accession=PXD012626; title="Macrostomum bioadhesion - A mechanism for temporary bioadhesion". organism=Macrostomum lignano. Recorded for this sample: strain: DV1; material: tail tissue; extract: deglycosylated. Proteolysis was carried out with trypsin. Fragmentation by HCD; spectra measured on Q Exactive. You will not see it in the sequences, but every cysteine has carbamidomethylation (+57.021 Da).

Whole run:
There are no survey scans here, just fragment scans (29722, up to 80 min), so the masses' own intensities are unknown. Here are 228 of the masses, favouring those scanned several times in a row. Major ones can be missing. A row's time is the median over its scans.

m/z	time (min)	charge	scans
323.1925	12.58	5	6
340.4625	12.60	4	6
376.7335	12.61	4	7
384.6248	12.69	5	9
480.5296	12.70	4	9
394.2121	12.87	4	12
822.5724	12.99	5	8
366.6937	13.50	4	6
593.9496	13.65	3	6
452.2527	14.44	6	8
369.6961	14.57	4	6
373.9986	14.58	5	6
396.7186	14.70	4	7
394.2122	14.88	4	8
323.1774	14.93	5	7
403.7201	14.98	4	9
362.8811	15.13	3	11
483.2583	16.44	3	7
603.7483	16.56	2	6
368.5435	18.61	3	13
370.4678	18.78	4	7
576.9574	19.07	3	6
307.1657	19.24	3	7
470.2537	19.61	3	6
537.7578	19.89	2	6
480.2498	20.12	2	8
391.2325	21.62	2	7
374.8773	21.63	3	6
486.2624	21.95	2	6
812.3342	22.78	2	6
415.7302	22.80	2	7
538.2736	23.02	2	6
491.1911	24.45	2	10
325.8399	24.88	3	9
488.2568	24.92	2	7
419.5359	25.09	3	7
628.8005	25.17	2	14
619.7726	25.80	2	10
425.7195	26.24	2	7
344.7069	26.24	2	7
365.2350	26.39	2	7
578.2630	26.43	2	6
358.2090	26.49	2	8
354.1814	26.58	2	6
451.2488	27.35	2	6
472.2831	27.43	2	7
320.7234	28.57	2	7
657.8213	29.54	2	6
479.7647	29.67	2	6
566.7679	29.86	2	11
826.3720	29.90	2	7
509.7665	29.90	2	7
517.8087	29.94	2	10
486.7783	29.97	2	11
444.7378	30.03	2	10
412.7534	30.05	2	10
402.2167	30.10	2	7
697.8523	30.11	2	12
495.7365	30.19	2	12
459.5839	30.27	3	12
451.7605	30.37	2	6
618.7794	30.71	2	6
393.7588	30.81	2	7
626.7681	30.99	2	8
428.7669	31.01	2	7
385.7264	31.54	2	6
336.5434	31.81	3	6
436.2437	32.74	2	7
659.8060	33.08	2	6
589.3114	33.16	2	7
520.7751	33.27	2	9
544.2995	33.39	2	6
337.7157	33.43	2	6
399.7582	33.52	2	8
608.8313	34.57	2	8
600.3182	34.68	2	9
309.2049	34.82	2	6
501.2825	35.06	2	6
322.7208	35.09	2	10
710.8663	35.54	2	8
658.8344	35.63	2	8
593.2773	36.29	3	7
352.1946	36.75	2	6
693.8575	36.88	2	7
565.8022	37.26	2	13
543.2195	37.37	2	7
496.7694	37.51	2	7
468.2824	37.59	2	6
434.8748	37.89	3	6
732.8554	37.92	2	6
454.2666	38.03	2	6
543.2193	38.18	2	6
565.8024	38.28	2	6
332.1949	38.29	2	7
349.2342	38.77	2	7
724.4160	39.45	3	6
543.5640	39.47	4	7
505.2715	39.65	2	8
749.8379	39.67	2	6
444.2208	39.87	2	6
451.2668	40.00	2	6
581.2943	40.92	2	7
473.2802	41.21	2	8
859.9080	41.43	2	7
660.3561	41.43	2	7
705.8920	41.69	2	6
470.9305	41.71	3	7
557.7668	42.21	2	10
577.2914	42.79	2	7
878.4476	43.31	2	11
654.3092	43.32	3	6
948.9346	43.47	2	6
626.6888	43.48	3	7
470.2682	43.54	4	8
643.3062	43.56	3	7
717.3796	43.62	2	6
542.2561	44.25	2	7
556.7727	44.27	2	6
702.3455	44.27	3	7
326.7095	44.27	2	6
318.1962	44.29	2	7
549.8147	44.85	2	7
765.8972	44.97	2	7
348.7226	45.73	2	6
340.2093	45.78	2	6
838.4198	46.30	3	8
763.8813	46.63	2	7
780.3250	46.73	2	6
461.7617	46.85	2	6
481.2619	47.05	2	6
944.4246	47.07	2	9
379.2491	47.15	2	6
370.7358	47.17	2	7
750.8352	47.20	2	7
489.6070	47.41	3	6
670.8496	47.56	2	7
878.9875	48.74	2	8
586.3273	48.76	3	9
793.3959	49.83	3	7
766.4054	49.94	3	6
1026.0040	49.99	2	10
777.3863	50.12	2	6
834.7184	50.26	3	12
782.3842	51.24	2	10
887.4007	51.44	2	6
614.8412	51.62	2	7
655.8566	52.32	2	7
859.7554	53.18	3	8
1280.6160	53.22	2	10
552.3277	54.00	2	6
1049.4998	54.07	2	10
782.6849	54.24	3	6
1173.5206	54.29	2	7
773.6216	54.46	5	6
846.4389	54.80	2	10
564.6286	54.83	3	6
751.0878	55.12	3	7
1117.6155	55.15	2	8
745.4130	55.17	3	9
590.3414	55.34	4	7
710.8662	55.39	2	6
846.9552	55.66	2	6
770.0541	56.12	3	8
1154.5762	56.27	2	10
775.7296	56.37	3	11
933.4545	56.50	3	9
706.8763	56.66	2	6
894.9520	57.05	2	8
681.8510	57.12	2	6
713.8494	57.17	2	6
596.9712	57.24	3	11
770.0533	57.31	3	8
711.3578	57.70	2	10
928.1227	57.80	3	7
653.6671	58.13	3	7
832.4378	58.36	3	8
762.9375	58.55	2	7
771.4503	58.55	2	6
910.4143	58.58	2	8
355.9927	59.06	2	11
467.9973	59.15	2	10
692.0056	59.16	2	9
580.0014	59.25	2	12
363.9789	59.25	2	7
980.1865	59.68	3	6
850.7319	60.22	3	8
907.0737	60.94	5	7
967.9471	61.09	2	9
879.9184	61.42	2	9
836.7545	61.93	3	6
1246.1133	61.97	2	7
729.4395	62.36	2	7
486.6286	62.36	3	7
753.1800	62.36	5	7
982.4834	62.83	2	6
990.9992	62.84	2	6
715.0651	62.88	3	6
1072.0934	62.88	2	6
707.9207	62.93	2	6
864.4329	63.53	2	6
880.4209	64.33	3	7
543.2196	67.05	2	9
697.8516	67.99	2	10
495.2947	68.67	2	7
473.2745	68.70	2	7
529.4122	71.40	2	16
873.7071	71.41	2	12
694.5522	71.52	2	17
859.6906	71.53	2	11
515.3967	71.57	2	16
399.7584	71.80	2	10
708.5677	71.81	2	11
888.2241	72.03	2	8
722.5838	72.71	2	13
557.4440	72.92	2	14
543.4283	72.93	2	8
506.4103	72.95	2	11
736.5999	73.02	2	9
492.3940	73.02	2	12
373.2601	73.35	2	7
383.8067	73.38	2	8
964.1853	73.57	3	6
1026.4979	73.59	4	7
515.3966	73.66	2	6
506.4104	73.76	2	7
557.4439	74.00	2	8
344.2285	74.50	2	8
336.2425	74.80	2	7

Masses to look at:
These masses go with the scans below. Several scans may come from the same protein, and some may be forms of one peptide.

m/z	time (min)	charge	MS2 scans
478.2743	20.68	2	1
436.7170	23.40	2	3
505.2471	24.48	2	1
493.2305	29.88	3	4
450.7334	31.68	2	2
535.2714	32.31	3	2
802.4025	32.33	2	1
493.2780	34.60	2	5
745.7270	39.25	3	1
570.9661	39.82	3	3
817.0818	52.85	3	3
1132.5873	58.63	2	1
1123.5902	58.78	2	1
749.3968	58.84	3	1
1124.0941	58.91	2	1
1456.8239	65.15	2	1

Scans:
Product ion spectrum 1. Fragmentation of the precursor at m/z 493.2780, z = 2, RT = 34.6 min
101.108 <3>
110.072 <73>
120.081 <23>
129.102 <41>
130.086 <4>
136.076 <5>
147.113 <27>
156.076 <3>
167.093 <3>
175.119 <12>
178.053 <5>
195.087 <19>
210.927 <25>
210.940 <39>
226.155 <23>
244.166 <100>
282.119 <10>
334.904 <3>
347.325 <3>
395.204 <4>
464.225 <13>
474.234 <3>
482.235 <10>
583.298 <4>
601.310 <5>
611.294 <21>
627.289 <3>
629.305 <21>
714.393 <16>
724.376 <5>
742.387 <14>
Best hit: HGSLSFLPK
How sure: 99%
Peak identities:
101.108 imm K
110.072 imm H
120.081 imm F
129.102 y1-H2O
130.086 y1-NH3
147.113 y1
167.093 a2
195.087 b2
226.155 y2-H2O
244.166 y2
282.119 b3
395.204 b4
464.225 b5-H2O
482.235 b5
601.310 a6
611.294 b6-H2O
629.305 b6
714.393 a7
724.376 b7-H2O
742.387 b7

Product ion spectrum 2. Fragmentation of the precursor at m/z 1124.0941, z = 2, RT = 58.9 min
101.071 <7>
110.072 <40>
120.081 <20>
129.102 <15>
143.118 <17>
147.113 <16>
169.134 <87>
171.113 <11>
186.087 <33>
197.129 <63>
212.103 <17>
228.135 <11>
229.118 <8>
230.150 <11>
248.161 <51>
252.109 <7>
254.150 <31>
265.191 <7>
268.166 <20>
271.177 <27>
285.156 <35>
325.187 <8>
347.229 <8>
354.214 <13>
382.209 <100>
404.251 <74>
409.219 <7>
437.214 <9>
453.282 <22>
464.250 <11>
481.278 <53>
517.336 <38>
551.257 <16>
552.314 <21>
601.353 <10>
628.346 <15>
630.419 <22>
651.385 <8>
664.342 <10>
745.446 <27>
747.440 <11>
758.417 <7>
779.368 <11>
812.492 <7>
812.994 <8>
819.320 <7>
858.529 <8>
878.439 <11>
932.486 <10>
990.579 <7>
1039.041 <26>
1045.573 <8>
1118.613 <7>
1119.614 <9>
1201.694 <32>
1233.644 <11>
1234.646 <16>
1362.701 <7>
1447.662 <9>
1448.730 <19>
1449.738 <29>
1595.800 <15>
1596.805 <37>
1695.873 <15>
Best hit: AVPVGQVFSQDEMIDIIGVTK selected as M+1
How sure: 98%
Peak identities:
101.071 imm Q
120.081 imm F
129.102 y1-H2O
143.118 a2
147.113 y1
171.113 b2
230.150 y2-H2O
248.161 y2
254.150 int. PVG
268.166 b3
285.156 int. VGQ
347.229 y3
382.209 int. PVGQ
404.251 y4
481.278 int. PVGQV
517.336 y5
552.314 b6
628.346 int. PVGQVF
630.419 y6
651.385 b7
745.446 y7
858.529 y8
1118.613 y10
1119.614 y10 M+1
1233.644 y11
1234.646 y11 M+1
1448.730 y13
1449.738 y13 M+1
1595.800 y14
1596.805 y14 M+1

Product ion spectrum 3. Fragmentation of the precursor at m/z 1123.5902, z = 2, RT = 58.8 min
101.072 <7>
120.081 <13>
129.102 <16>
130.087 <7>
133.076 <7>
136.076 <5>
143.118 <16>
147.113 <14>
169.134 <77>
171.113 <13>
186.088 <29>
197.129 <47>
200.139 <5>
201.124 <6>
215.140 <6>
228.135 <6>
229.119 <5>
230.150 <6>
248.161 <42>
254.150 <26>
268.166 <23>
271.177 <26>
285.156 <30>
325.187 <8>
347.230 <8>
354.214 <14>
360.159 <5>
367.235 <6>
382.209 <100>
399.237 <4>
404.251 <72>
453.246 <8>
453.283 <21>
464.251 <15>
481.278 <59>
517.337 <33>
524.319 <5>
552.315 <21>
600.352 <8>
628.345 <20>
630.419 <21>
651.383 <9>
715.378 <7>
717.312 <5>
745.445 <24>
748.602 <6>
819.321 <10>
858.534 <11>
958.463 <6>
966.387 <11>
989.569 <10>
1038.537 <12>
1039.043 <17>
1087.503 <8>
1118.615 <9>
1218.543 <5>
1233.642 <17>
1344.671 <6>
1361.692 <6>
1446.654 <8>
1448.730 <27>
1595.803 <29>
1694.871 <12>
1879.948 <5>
Best hit: AVPVGQVFSQDEMIDIIGVTK
How sure: 99%
Peak identities:
101.072 imm Q
120.081 imm F
129.102 y1-H2O
130.087 y1-NH3
143.118 a2
147.113 y1
169.134 int. VP-CO
171.113 b2
186.088 int. GQ
197.129 int. VP
200.139 int. QV-CO
201.124 int. VT
228.135 int. QV
229.119 int. ID
230.150 y2-H2O
248.161 y2
254.150 int. PVG
268.166 b3
285.156 int. VGQ
347.230 y3
360.159 int. MID
367.235 b4
382.209 int. PVGQ
404.251 y4
481.278 int. PVGQV
517.337 y5
524.319 a6
552.315 b6
628.345 int. PVGQVF
630.419 y6
651.383 b7
745.445 y7
858.534 y8
989.569 y9
1038.537 y19++
1039.043 y19++ M+1
1118.615 y10
1233.642 y11
1344.671 y12-NH3
1361.692 y12
1448.730 y13
1595.803 y14
1694.871 y15
1879.948 y17

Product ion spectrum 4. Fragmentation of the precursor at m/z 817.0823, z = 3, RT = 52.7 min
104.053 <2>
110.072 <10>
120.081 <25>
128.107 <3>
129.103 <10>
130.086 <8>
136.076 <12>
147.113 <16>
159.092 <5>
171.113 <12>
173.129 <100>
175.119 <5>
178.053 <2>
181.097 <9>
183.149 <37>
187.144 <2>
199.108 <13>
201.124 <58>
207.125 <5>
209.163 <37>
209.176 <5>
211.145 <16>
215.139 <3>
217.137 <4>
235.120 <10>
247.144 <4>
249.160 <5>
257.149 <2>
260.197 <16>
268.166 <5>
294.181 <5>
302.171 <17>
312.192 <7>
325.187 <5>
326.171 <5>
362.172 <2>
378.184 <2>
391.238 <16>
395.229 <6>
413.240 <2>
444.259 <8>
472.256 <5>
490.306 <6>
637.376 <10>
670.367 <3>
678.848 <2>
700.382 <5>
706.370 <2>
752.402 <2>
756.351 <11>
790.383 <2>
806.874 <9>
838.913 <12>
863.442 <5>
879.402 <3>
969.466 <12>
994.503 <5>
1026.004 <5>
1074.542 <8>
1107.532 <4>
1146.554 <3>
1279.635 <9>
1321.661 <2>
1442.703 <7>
Best hit: SITPLGGFPHYGEVNQDFVMIK
How sure: 99%
Peak identities:
104.053 imm M
110.072 imm H
120.081 imm F
129.103 y1-H2O
130.086 y1-NH3
136.076 imm Y
147.113 y1
171.113 int. LG
173.129 a2
181.097 int. TP-H2O
183.149 int. PL-CO
187.144 int. IT-CO
199.108 int. TP
201.124 b2
207.125 int. PH-CO
211.145 int. PL
215.139 int. IT
235.120 int. PH
247.144 int. FV
260.197 y2
268.166 int. PLG
294.181 int. ITP-H2O
302.171 b3
312.192 int. ITP
325.187 int. PLGG
362.172 int. DFV
378.184 int. FVM
391.238 y3
472.256 int. PLGGF
490.306 y4
637.376 y5
752.402 y6
790.383 y13++
838.913 y14++
863.442 y7-NH3
969.466 y17++
994.503 y8
1026.004 y18++
1074.542 y19++
1279.635 y11
1442.703 y12

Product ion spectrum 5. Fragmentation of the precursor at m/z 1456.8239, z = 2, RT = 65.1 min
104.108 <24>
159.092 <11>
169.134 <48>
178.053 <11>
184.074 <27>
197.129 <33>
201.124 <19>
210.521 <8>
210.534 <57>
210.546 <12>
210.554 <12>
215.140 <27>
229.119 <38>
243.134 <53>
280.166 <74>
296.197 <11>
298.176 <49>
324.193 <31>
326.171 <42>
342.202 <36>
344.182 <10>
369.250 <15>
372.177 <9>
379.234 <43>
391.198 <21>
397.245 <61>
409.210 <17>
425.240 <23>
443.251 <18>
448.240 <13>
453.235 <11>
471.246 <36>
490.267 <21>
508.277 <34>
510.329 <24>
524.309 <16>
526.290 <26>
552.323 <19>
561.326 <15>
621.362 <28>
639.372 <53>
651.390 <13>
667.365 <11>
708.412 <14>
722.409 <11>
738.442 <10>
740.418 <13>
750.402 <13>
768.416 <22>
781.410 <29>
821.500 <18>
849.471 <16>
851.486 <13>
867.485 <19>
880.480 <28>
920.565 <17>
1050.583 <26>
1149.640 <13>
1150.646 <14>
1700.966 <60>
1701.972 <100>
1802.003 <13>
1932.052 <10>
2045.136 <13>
Best hit: EIVEPVTVIETPPLMIVGIVGYIETAK selected as M+2
How sure: 99%
Peak identities:
201.124 y2-NH3
215.140 a2
243.134 b2
280.166 int. PVT-H2O
298.176 int. PVT
324.193 b3-H2O
326.171 int. VEP
342.202 b3
344.182 int. IET
369.250 int. VGIV
397.245 int. PVTV
425.240 int. VEPV
443.251 a4
448.240 y4
453.235 b4-H2O
471.246 b4
510.329 int. PVTVI
552.323 int. PPLMI
561.326 y5
639.372 a6
651.390 int. PPLMIV
667.365 b6
740.418 a7
750.402 b7-H2O
768.416 b7
781.410 y7
849.471 b8-H2O
867.485 b8
880.480 y8
1050.583 y10
1700.966 y16
1701.972 y16 M+1
1802.003 y17

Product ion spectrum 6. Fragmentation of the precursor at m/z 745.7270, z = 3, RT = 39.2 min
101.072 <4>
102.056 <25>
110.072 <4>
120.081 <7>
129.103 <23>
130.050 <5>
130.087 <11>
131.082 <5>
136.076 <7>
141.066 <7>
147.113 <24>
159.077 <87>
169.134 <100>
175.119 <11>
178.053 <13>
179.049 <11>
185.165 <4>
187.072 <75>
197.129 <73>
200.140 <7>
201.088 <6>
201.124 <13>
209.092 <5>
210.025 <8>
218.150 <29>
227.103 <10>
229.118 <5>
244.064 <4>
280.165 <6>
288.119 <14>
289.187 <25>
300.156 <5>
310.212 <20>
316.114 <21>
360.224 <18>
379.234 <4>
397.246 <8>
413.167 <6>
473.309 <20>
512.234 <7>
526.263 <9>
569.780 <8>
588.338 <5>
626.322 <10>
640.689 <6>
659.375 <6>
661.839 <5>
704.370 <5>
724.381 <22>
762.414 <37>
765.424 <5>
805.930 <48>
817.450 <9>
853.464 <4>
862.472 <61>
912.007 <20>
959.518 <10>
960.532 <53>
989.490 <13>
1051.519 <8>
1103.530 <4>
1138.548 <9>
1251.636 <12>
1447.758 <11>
Best hit: DAEPVLSPVRPDAASAADIAAAK
How sure: 99%
Peak identities:
102.056 imm E
129.103 y1-H2O
130.087 y1-NH3
147.113 y1
159.077 a2
169.134 int. PV-CO
187.072 b2
197.129 int. PV
200.140 y2-H2O
201.088 int. AE
201.124 y2-NH3
209.092 int. EP-H2O
218.150 y2
227.103 int. EP
229.118 int. DI
288.119 a3
289.187 y3
300.156 int. ADI
310.212 int. PVL
316.114 b3
360.224 y4
397.246 int. PVLS
413.167 b4
473.309 y5
512.234 b5
588.338 y6
640.689 y20+++
659.375 y7
762.414 y16++
805.930 y17++
817.450 y9
853.464 y18-H2O++
862.472 y18++
912.007 y19++
959.518 y11
960.532 y20++

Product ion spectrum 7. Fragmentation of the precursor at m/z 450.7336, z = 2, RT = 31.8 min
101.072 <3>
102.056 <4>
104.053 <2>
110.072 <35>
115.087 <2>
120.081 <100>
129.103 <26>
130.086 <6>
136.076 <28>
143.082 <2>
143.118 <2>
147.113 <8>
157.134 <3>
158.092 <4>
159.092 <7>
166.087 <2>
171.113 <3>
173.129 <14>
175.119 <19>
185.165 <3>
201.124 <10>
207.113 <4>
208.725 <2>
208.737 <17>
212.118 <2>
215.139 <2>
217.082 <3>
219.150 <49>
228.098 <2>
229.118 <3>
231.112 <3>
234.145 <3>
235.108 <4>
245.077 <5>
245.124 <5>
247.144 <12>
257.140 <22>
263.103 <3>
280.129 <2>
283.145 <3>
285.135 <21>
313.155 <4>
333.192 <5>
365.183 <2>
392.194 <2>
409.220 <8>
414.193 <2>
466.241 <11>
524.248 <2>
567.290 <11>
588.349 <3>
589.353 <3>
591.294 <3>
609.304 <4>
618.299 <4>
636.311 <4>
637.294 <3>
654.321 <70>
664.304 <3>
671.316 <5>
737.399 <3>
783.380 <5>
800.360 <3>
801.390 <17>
Best hit: VFSTGFSR
How sure: 99%
Peak identities:
120.081 imm F
158.092 y1-NH3
175.119 y1
207.113 int. FS-CO
219.150 a2
235.108 int. FS
245.124 y2-NH3
247.144 b2
392.194 y3-NH3
409.220 y3
466.241 y4
567.290 y5
636.311 y6-H2O
637.294 y6-NH3
654.321 y6
783.380 y7-H2O
801.390 y7

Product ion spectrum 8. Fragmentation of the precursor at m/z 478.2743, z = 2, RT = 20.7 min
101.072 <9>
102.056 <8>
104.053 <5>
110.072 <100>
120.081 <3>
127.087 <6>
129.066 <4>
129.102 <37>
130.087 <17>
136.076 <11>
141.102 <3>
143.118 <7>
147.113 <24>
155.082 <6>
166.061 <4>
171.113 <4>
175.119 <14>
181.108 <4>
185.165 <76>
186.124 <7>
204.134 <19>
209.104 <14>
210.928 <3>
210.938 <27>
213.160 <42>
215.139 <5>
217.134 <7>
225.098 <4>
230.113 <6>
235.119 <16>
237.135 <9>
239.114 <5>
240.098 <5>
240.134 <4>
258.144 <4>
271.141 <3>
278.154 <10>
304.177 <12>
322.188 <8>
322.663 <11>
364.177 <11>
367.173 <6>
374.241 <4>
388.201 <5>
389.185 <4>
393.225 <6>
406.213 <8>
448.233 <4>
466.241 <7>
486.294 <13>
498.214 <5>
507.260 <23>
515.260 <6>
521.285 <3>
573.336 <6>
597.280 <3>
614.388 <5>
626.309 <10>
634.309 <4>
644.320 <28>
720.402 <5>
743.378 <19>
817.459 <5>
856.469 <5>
Best hit: VLVHTQMK
How sure: 99%
Peak identities:
101.072 imm Q
104.053 imm M
110.072 imm H
129.102 y1-H2O
130.087 y1-NH3
147.113 y1
185.165 a2
213.160 b2
230.113 int. TQ
237.135 int. VH
239.114 int. HT
278.154 y2
322.663 y5++
367.173 int. HTQ
388.201 y3-H2O
389.185 y3-NH3
406.213 y3
466.241 int. VHTQ
498.214 int. HTQM
507.260 y4
626.309 y5-H2O
644.320 y5
856.469 y7

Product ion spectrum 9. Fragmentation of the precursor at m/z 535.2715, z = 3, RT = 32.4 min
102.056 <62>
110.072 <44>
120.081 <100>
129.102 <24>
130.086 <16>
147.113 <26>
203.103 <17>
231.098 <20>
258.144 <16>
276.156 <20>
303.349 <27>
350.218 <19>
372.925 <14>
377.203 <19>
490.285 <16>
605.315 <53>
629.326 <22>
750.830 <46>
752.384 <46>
Best hit: LVHNASTEFDLTEK
How sure: 99%
Peak identities:
102.056 imm E
110.072 imm H
120.081 imm F
129.102 y1-H2O
130.086 y1-NH3
147.113 y1
203.103 int. TE-CO
231.098 int. TE
258.144 y2-H2O
276.156 y2
350.218 b3
377.203 y3
490.285 y4
605.315 y5
752.384 y6

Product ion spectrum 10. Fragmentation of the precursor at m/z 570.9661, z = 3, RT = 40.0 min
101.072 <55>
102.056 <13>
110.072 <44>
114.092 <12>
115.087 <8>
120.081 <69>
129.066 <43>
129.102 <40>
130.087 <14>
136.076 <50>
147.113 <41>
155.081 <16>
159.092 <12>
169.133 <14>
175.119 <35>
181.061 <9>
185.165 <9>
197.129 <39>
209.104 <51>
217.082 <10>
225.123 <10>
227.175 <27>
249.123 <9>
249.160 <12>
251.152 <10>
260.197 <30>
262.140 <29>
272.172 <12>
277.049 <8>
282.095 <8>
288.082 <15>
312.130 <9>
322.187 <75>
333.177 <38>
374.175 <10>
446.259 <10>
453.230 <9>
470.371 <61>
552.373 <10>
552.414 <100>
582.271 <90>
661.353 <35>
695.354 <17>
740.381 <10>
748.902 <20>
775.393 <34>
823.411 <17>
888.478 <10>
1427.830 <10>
Best hit: AHLMEIQLNGGTIADK
How sure: 99%
Peak identities:
101.072 imm Q
102.056 imm E
110.072 imm H
129.102 y1-H2O
130.087 y1-NH3
147.113 y1
209.104 b2
262.140 y2
322.187 b3
333.177 y3
374.175 int. LME
446.259 y4
453.230 b4
582.271 b5
661.353 y7
695.354 b6
775.393 y8
823.411 b7
888.478 y9

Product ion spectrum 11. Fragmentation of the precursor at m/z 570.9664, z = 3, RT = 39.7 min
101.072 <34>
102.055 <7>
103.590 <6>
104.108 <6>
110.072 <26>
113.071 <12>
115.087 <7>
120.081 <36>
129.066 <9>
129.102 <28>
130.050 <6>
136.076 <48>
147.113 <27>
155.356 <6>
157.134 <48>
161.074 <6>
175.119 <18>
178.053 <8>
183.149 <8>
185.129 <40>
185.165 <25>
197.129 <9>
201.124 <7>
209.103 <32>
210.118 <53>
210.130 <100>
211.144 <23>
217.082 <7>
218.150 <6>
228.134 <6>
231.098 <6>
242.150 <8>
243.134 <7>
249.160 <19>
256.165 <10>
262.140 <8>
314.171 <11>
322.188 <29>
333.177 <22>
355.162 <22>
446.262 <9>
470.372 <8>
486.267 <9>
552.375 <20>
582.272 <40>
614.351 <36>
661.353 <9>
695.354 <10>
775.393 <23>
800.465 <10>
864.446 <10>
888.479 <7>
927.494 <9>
Same precursor as scan 10 and at about the same time. The peaks in common include scan 10's b6, y1, y2, y3, y4, y7, y8 and y9.
Best hit: AHLMEIQLNGGTIADK
How sure: 99%
Peak identities:
101.072 imm Q
102.055 imm E
110.072 imm H
129.102 y1-H2O
147.113 y1
209.103 b2
262.140 y2
322.188 b3
333.177 y3
446.262 y4
582.272 b5
661.353 y7
695.354 b6
775.393 y8
888.479 y9

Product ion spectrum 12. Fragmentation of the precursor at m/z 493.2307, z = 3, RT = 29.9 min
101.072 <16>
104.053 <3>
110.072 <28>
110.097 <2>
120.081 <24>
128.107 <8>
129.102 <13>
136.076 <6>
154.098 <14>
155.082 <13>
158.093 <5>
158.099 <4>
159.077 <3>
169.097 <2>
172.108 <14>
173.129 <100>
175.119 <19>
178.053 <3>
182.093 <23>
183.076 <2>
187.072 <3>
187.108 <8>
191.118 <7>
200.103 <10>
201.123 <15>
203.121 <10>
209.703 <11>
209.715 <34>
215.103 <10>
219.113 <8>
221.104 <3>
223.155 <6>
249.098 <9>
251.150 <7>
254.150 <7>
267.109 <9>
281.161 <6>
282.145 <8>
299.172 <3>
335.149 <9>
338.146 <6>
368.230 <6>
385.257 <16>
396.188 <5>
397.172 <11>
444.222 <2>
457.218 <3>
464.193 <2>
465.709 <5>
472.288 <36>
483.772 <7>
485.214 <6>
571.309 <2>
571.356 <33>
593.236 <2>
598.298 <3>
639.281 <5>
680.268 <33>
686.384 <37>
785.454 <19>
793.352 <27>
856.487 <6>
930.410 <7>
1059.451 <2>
Best hit: TVFAEHLSEECR
How sure: 99%
Peak identities:
110.072 imm H
120.081 imm F
158.093 y1-NH3
173.129 a2
175.119 y1
201.123 b2
335.149 y2
338.146 int. AEH
464.193 y3
465.709 y7++
485.214 int. FAEH
593.236 y4
639.281 y10++
680.268 y5
793.352 y6
930.410 y7
1059.451 y8

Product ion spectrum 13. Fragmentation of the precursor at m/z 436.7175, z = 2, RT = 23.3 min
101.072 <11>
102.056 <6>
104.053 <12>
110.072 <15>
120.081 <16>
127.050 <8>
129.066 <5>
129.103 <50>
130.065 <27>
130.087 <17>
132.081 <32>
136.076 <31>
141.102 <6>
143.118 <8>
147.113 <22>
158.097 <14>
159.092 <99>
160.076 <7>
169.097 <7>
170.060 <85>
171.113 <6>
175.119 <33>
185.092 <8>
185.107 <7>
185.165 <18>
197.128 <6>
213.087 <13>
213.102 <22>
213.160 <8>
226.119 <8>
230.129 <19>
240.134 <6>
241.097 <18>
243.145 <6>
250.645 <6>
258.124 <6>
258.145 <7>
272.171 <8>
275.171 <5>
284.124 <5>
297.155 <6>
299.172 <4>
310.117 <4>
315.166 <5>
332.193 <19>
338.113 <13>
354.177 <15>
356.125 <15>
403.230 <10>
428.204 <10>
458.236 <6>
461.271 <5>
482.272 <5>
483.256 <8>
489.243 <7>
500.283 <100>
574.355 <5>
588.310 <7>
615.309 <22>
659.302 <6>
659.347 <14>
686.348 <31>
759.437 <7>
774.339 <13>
Best hit: WADPAGQK
How sure: 99%
Peak identities:
101.072 imm Q
129.103 y1-H2O
130.087 y1-NH3
147.113 y1
159.092 imm W
226.119 int. PAG
230.129 a2
250.645 y5++
258.124 b2
258.145 y2-NH3
275.171 y2
284.124 int. ADP
315.166 y3-NH3
332.193 y3
354.177 int. PAGQ
403.230 y4
428.204 precursor-NH3++
483.256 y5-NH3
500.283 y5
615.309 y6
686.348 y7

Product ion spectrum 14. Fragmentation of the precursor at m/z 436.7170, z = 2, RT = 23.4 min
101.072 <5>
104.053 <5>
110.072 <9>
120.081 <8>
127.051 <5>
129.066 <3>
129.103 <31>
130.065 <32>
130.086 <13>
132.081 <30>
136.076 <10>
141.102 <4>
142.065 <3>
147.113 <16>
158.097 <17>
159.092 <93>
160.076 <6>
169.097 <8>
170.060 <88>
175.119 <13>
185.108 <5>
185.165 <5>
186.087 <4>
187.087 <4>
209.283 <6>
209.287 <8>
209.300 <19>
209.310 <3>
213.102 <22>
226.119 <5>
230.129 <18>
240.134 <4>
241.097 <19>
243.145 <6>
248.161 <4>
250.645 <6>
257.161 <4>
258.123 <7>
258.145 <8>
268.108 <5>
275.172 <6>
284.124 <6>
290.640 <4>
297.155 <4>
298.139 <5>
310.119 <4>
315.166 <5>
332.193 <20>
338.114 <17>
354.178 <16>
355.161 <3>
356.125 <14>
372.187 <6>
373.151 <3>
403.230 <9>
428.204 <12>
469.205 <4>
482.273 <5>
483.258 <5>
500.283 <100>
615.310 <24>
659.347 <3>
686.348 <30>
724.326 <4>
The same precursor as scan 13 and at about the same time. The peaks in common include that scan's y1, y2, y3, y4, y5, y5++, y6 and y7.
Best hit: WADPAGQK
How sure: 99%
Peak identities:
101.072 imm Q
129.066 int. AG
129.103 y1-H2O
130.086 y1-NH3
141.102 int. PA-CO
147.113 y1
159.092 imm W
169.097 int. PA
186.087 int. GQ
226.119 int. PAG
230.129 a2
250.645 y5++
257.161 y2-H2O
258.123 b2
258.145 y2-NH3
275.172 y2
284.124 int. ADP
315.166 y3-NH3
332.193 y3
354.178 int. PAGQ
355.161 int. ADPA
373.151 b3
403.230 y4
428.204 precursor-NH3++
483.258 y5-NH3
500.283 y5
615.310 y6
686.348 y7

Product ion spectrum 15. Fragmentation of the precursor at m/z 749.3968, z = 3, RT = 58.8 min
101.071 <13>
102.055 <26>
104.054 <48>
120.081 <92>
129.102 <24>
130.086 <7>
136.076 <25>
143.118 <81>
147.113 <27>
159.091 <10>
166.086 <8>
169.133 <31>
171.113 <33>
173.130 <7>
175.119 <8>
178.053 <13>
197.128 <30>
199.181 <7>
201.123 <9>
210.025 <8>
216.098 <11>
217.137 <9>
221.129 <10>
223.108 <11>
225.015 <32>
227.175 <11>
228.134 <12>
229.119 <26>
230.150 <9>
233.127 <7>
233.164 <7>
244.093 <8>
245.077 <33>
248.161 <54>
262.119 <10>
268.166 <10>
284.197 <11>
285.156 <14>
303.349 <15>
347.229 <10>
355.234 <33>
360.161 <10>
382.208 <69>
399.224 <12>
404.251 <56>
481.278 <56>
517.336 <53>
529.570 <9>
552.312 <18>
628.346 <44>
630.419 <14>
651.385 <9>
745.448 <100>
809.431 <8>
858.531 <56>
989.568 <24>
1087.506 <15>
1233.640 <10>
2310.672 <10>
Same neutral mass as scan 3, in a different charge state and at about the same time. Shared peaks include scan 3's y3, y4, y5, y6, y7, y8, y9 and y11.
Best hit: AVPVGQVFSQDEMIDIIGVTK
How sure: 99%
Peak identities:
101.071 imm Q
102.055 imm E
104.054 imm M
120.081 imm F
129.102 y1-H2O
130.086 y1-NH3
143.118 a2
147.113 y1
169.133 int. VP-CO
171.113 b2
173.130 int. VT-CO
197.128 int. VP
199.181 int. II-CO
201.123 int. VT
216.098 int. SQ
227.175 int. II
228.134 int. QV
229.119 int. ID
230.150 y2-H2O
244.093 int. QD
245.077 int. DE
248.161 y2
268.166 b3
284.197 int. IIG
285.156 int. VGQ
347.229 y3
360.161 int. MID
382.208 int. PVGQ
399.224 int. DIIG
404.251 y4
481.278 int. PVGQV
517.336 y5
552.312 b6
628.346 int. PVGQVF
630.419 y6
651.385 b7
745.448 y7
858.531 y8
989.568 y9
1233.640 y11

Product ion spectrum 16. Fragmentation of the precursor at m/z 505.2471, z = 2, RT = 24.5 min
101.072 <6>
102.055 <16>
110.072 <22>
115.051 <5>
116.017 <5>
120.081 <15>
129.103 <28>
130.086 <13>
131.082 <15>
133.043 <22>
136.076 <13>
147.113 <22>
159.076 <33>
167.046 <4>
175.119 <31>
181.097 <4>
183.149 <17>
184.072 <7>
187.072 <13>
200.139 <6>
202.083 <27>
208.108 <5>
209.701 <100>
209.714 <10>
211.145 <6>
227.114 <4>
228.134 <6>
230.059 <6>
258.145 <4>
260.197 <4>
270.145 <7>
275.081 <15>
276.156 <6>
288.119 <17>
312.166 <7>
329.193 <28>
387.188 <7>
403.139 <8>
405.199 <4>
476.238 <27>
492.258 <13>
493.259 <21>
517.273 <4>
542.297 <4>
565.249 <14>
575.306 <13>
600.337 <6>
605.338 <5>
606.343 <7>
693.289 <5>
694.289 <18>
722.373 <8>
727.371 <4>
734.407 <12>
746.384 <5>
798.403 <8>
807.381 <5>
Best hit: TGEFVAEEK
How sure: 99%
Peak identities:
102.055 imm E
120.081 imm F
129.103 y1-H2O
130.086 y1-NH3
131.082 a2
147.113 y1
159.076 b2
258.145 y2-H2O
276.156 y2
288.119 b3
387.188 y3-H2O
405.199 y3
476.238 y4
575.306 y5
722.373 y6

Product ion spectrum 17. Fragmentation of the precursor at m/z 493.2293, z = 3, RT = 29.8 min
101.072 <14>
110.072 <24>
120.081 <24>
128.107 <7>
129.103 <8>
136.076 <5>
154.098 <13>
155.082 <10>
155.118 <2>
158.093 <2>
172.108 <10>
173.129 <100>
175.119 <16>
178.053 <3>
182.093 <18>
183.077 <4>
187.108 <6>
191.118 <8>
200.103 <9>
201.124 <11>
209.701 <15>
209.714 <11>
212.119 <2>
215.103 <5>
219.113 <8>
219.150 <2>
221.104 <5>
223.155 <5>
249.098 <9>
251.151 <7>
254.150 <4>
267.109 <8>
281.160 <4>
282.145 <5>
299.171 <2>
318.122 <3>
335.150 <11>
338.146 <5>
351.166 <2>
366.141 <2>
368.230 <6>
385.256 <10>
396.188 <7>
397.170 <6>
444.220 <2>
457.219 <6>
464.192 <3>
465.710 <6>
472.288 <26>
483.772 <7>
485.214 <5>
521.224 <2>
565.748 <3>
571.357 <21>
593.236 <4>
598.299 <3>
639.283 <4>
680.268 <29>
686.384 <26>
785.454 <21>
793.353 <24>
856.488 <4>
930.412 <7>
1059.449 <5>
Same precursor as scan 12 and at about the same time. Recurring here: that scan's y3, y4, y5, y6, y7, y7++, y8 and y10++.
Best hit: TVFAEHLSEECR
How sure: 99%
Peak identities:
110.072 imm H
120.081 imm F
158.093 y1-NH3
173.129 a2
175.119 y1
191.118 int. FA-CO
201.124 b2
219.113 int. FA
223.155 int. HL-CO
249.098 int. EH-H2O
251.151 int. HL
267.109 int. EH
318.122 y2-NH3
335.150 y2
338.146 int. AEH
464.192 y3
465.710 y7++
485.214 int. FAEH
521.224 y8-H2O++
565.748 y9++
593.236 y4
639.283 y10++
680.268 y5
793.353 y6
930.412 y7
1059.449 y8

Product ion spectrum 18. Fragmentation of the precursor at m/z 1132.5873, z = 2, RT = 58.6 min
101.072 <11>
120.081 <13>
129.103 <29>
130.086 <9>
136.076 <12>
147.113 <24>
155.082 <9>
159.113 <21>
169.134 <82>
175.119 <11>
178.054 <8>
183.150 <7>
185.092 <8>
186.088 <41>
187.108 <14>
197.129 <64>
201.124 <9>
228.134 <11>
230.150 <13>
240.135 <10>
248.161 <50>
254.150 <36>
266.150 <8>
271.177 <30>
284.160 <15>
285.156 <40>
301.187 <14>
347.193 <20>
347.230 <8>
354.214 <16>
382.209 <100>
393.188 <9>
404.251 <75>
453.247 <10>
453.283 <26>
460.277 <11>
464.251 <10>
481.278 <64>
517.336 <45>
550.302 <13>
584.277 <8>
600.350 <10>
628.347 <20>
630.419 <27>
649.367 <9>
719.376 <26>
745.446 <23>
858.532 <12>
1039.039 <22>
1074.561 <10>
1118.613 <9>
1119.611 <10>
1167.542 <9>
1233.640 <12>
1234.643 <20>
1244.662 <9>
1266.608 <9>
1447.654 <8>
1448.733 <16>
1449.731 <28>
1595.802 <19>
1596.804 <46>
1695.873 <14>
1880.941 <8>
Best hit: SVPVGQVFSQ(deam)DEMIDIIGVTK selected as M+1
How sure: 90%
Peak identities:
101.072 imm Q
120.081 imm F
129.103 y1-H2O
130.086 y1-NH3
147.113 y1
159.113 a2
187.108 b2
230.150 y2-H2O
248.161 y2
254.150 int. PVG
266.150 b3-H2O
284.160 b3
285.156 int. VGQ
347.230 y3
382.209 int. PVGQ
404.251 y4
481.278 int. PVGQV
517.336 y5
550.302 b6-H2O
628.347 int. PVGQVF
630.419 y6
649.367 b7-H2O
745.446 y7
858.532 y8
1039.039 y19++
1118.613 y10
1119.611 y10 M+1
1233.640 y11
1234.643 y11 M+1
1880.941 y17

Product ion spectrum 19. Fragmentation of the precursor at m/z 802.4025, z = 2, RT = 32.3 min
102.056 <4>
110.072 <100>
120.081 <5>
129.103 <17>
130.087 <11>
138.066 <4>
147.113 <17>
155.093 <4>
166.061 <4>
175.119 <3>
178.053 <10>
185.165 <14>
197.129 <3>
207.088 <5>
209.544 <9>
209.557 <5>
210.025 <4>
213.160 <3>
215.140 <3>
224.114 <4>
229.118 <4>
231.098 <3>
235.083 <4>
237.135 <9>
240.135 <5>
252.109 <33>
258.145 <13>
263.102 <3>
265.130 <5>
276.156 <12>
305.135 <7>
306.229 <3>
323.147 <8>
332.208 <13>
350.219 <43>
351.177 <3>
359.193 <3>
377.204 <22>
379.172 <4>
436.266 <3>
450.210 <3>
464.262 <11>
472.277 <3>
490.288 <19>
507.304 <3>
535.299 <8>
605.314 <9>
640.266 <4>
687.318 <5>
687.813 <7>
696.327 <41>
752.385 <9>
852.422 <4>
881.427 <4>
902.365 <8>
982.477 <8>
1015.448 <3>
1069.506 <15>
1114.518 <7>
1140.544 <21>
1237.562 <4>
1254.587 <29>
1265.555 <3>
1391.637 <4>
Same neutral mass as scan 9, in a different charge state and at about the same time. Shared peaks include scan 9's b3, y1, y2, y3, y4, y5 and y6.
Best hit: LVHNASTEFDLTEK
How sure: 99%
Peak identities:
102.056 imm E
110.072 imm H
120.081 imm F
129.103 y1-H2O
130.087 y1-NH3
147.113 y1
185.165 a2
197.129 int. LT-H2O
213.160 b2
215.140 int. LT
224.114 int. HN-CO
229.118 int. DL
231.098 int. TE
237.135 int. VH
252.109 int. HN
258.145 y2-H2O
263.102 int. FD
276.156 y2
323.147 int. HNA
332.208 b3-H2O
350.219 b3
351.177 int. VHN
359.193 y3-H2O
377.204 y3
436.266 a4
464.262 b4
472.277 y4-H2O
490.288 y4
507.304 a5
535.299 b5
605.314 y5
687.318 y12-H2O++
687.813 y12-NH3++
696.327 y12++
752.385 y6
852.422 b8
881.427 y7
982.477 y8
1069.506 y9
1114.518 b10
1140.544 y10
1237.562 y11-NH3
1254.587 y11
1391.637 y12

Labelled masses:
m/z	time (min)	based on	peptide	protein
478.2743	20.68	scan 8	VLVHTQMK	60S ribosomal protein L3 (A0A267GW04)
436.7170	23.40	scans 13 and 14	WADPAGQK	60S ribosomal protein L3 (A0A267GW04)
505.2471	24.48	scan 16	TGEFVAEEK	Coronin (A0A267G1U2)
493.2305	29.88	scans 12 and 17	TVFAEHLSEECR	60S ribosomal protein L3 (A0A267GW04)
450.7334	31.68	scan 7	VFSTGFSR	Coronin (A0A267G1U2)
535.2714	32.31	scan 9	LVHNASTEFDLTEK	60S ribosomal protein L3 (A0A267GW04)
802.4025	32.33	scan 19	LVHNASTEFDLTEK	60S ribosomal protein L3 (A0A267GW04)
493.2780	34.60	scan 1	HGSLSFLPK	60S ribosomal protein L3 (A0A267GW04)
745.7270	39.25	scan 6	DAEPVLSPVRPDAASAADIAAAK	Coronin (A0A267G1U2)
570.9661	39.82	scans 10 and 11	AHLMEIQLNGGTIADK	60S ribosomal protein L3 (A0A267GW04)
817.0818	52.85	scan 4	SITPLGGFPHYGEVNQDFVMIK	60S ribosomal protein L3 (A0A267GW04)
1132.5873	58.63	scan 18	SVPVGQVFSQ(deam)DEMIDIIGVTK selected as M+1	60S ribosomal protein L3 (A0A267GW04)
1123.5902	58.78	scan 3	AVPVGQVFSQDEMIDIIGVTK	a variant or close relative of 60S ribosomal protein L3 (A0A267GW04)
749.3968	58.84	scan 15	AVPVGQVFSQDEMIDIIGVTK	a variant or close relative of 60S ribosomal protein L3 (A0A267GW04)
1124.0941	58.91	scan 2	AVPVGQVFSQDEMIDIIGVTK selected as M+1	a variant or close relative of 60S ribosomal protein L3 (A0A267GW04)
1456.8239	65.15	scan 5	EIVEPVTVIETPPLMIVGIVGYIETAK selected as M+2	60S ribosomal protein L3 (A0A267GW04)

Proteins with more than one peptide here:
- Scans 1, 2, 3, 4, 5, 8, 9, 10, 11, 12, 13, 14, 15, 17, 18 and 19: 10 peptides of 60S ribosomal protein L3 (BOX15_Mlig031719g1, A0A267GW04) or of its close relatives.
- Scans 6, 7 and 16: 3 peptides of Coronin (BOX15_Mlig007859g1, A0A267G1U2). These scans cover residues 208-216, 234-241 and 384-406 of its 504 residues.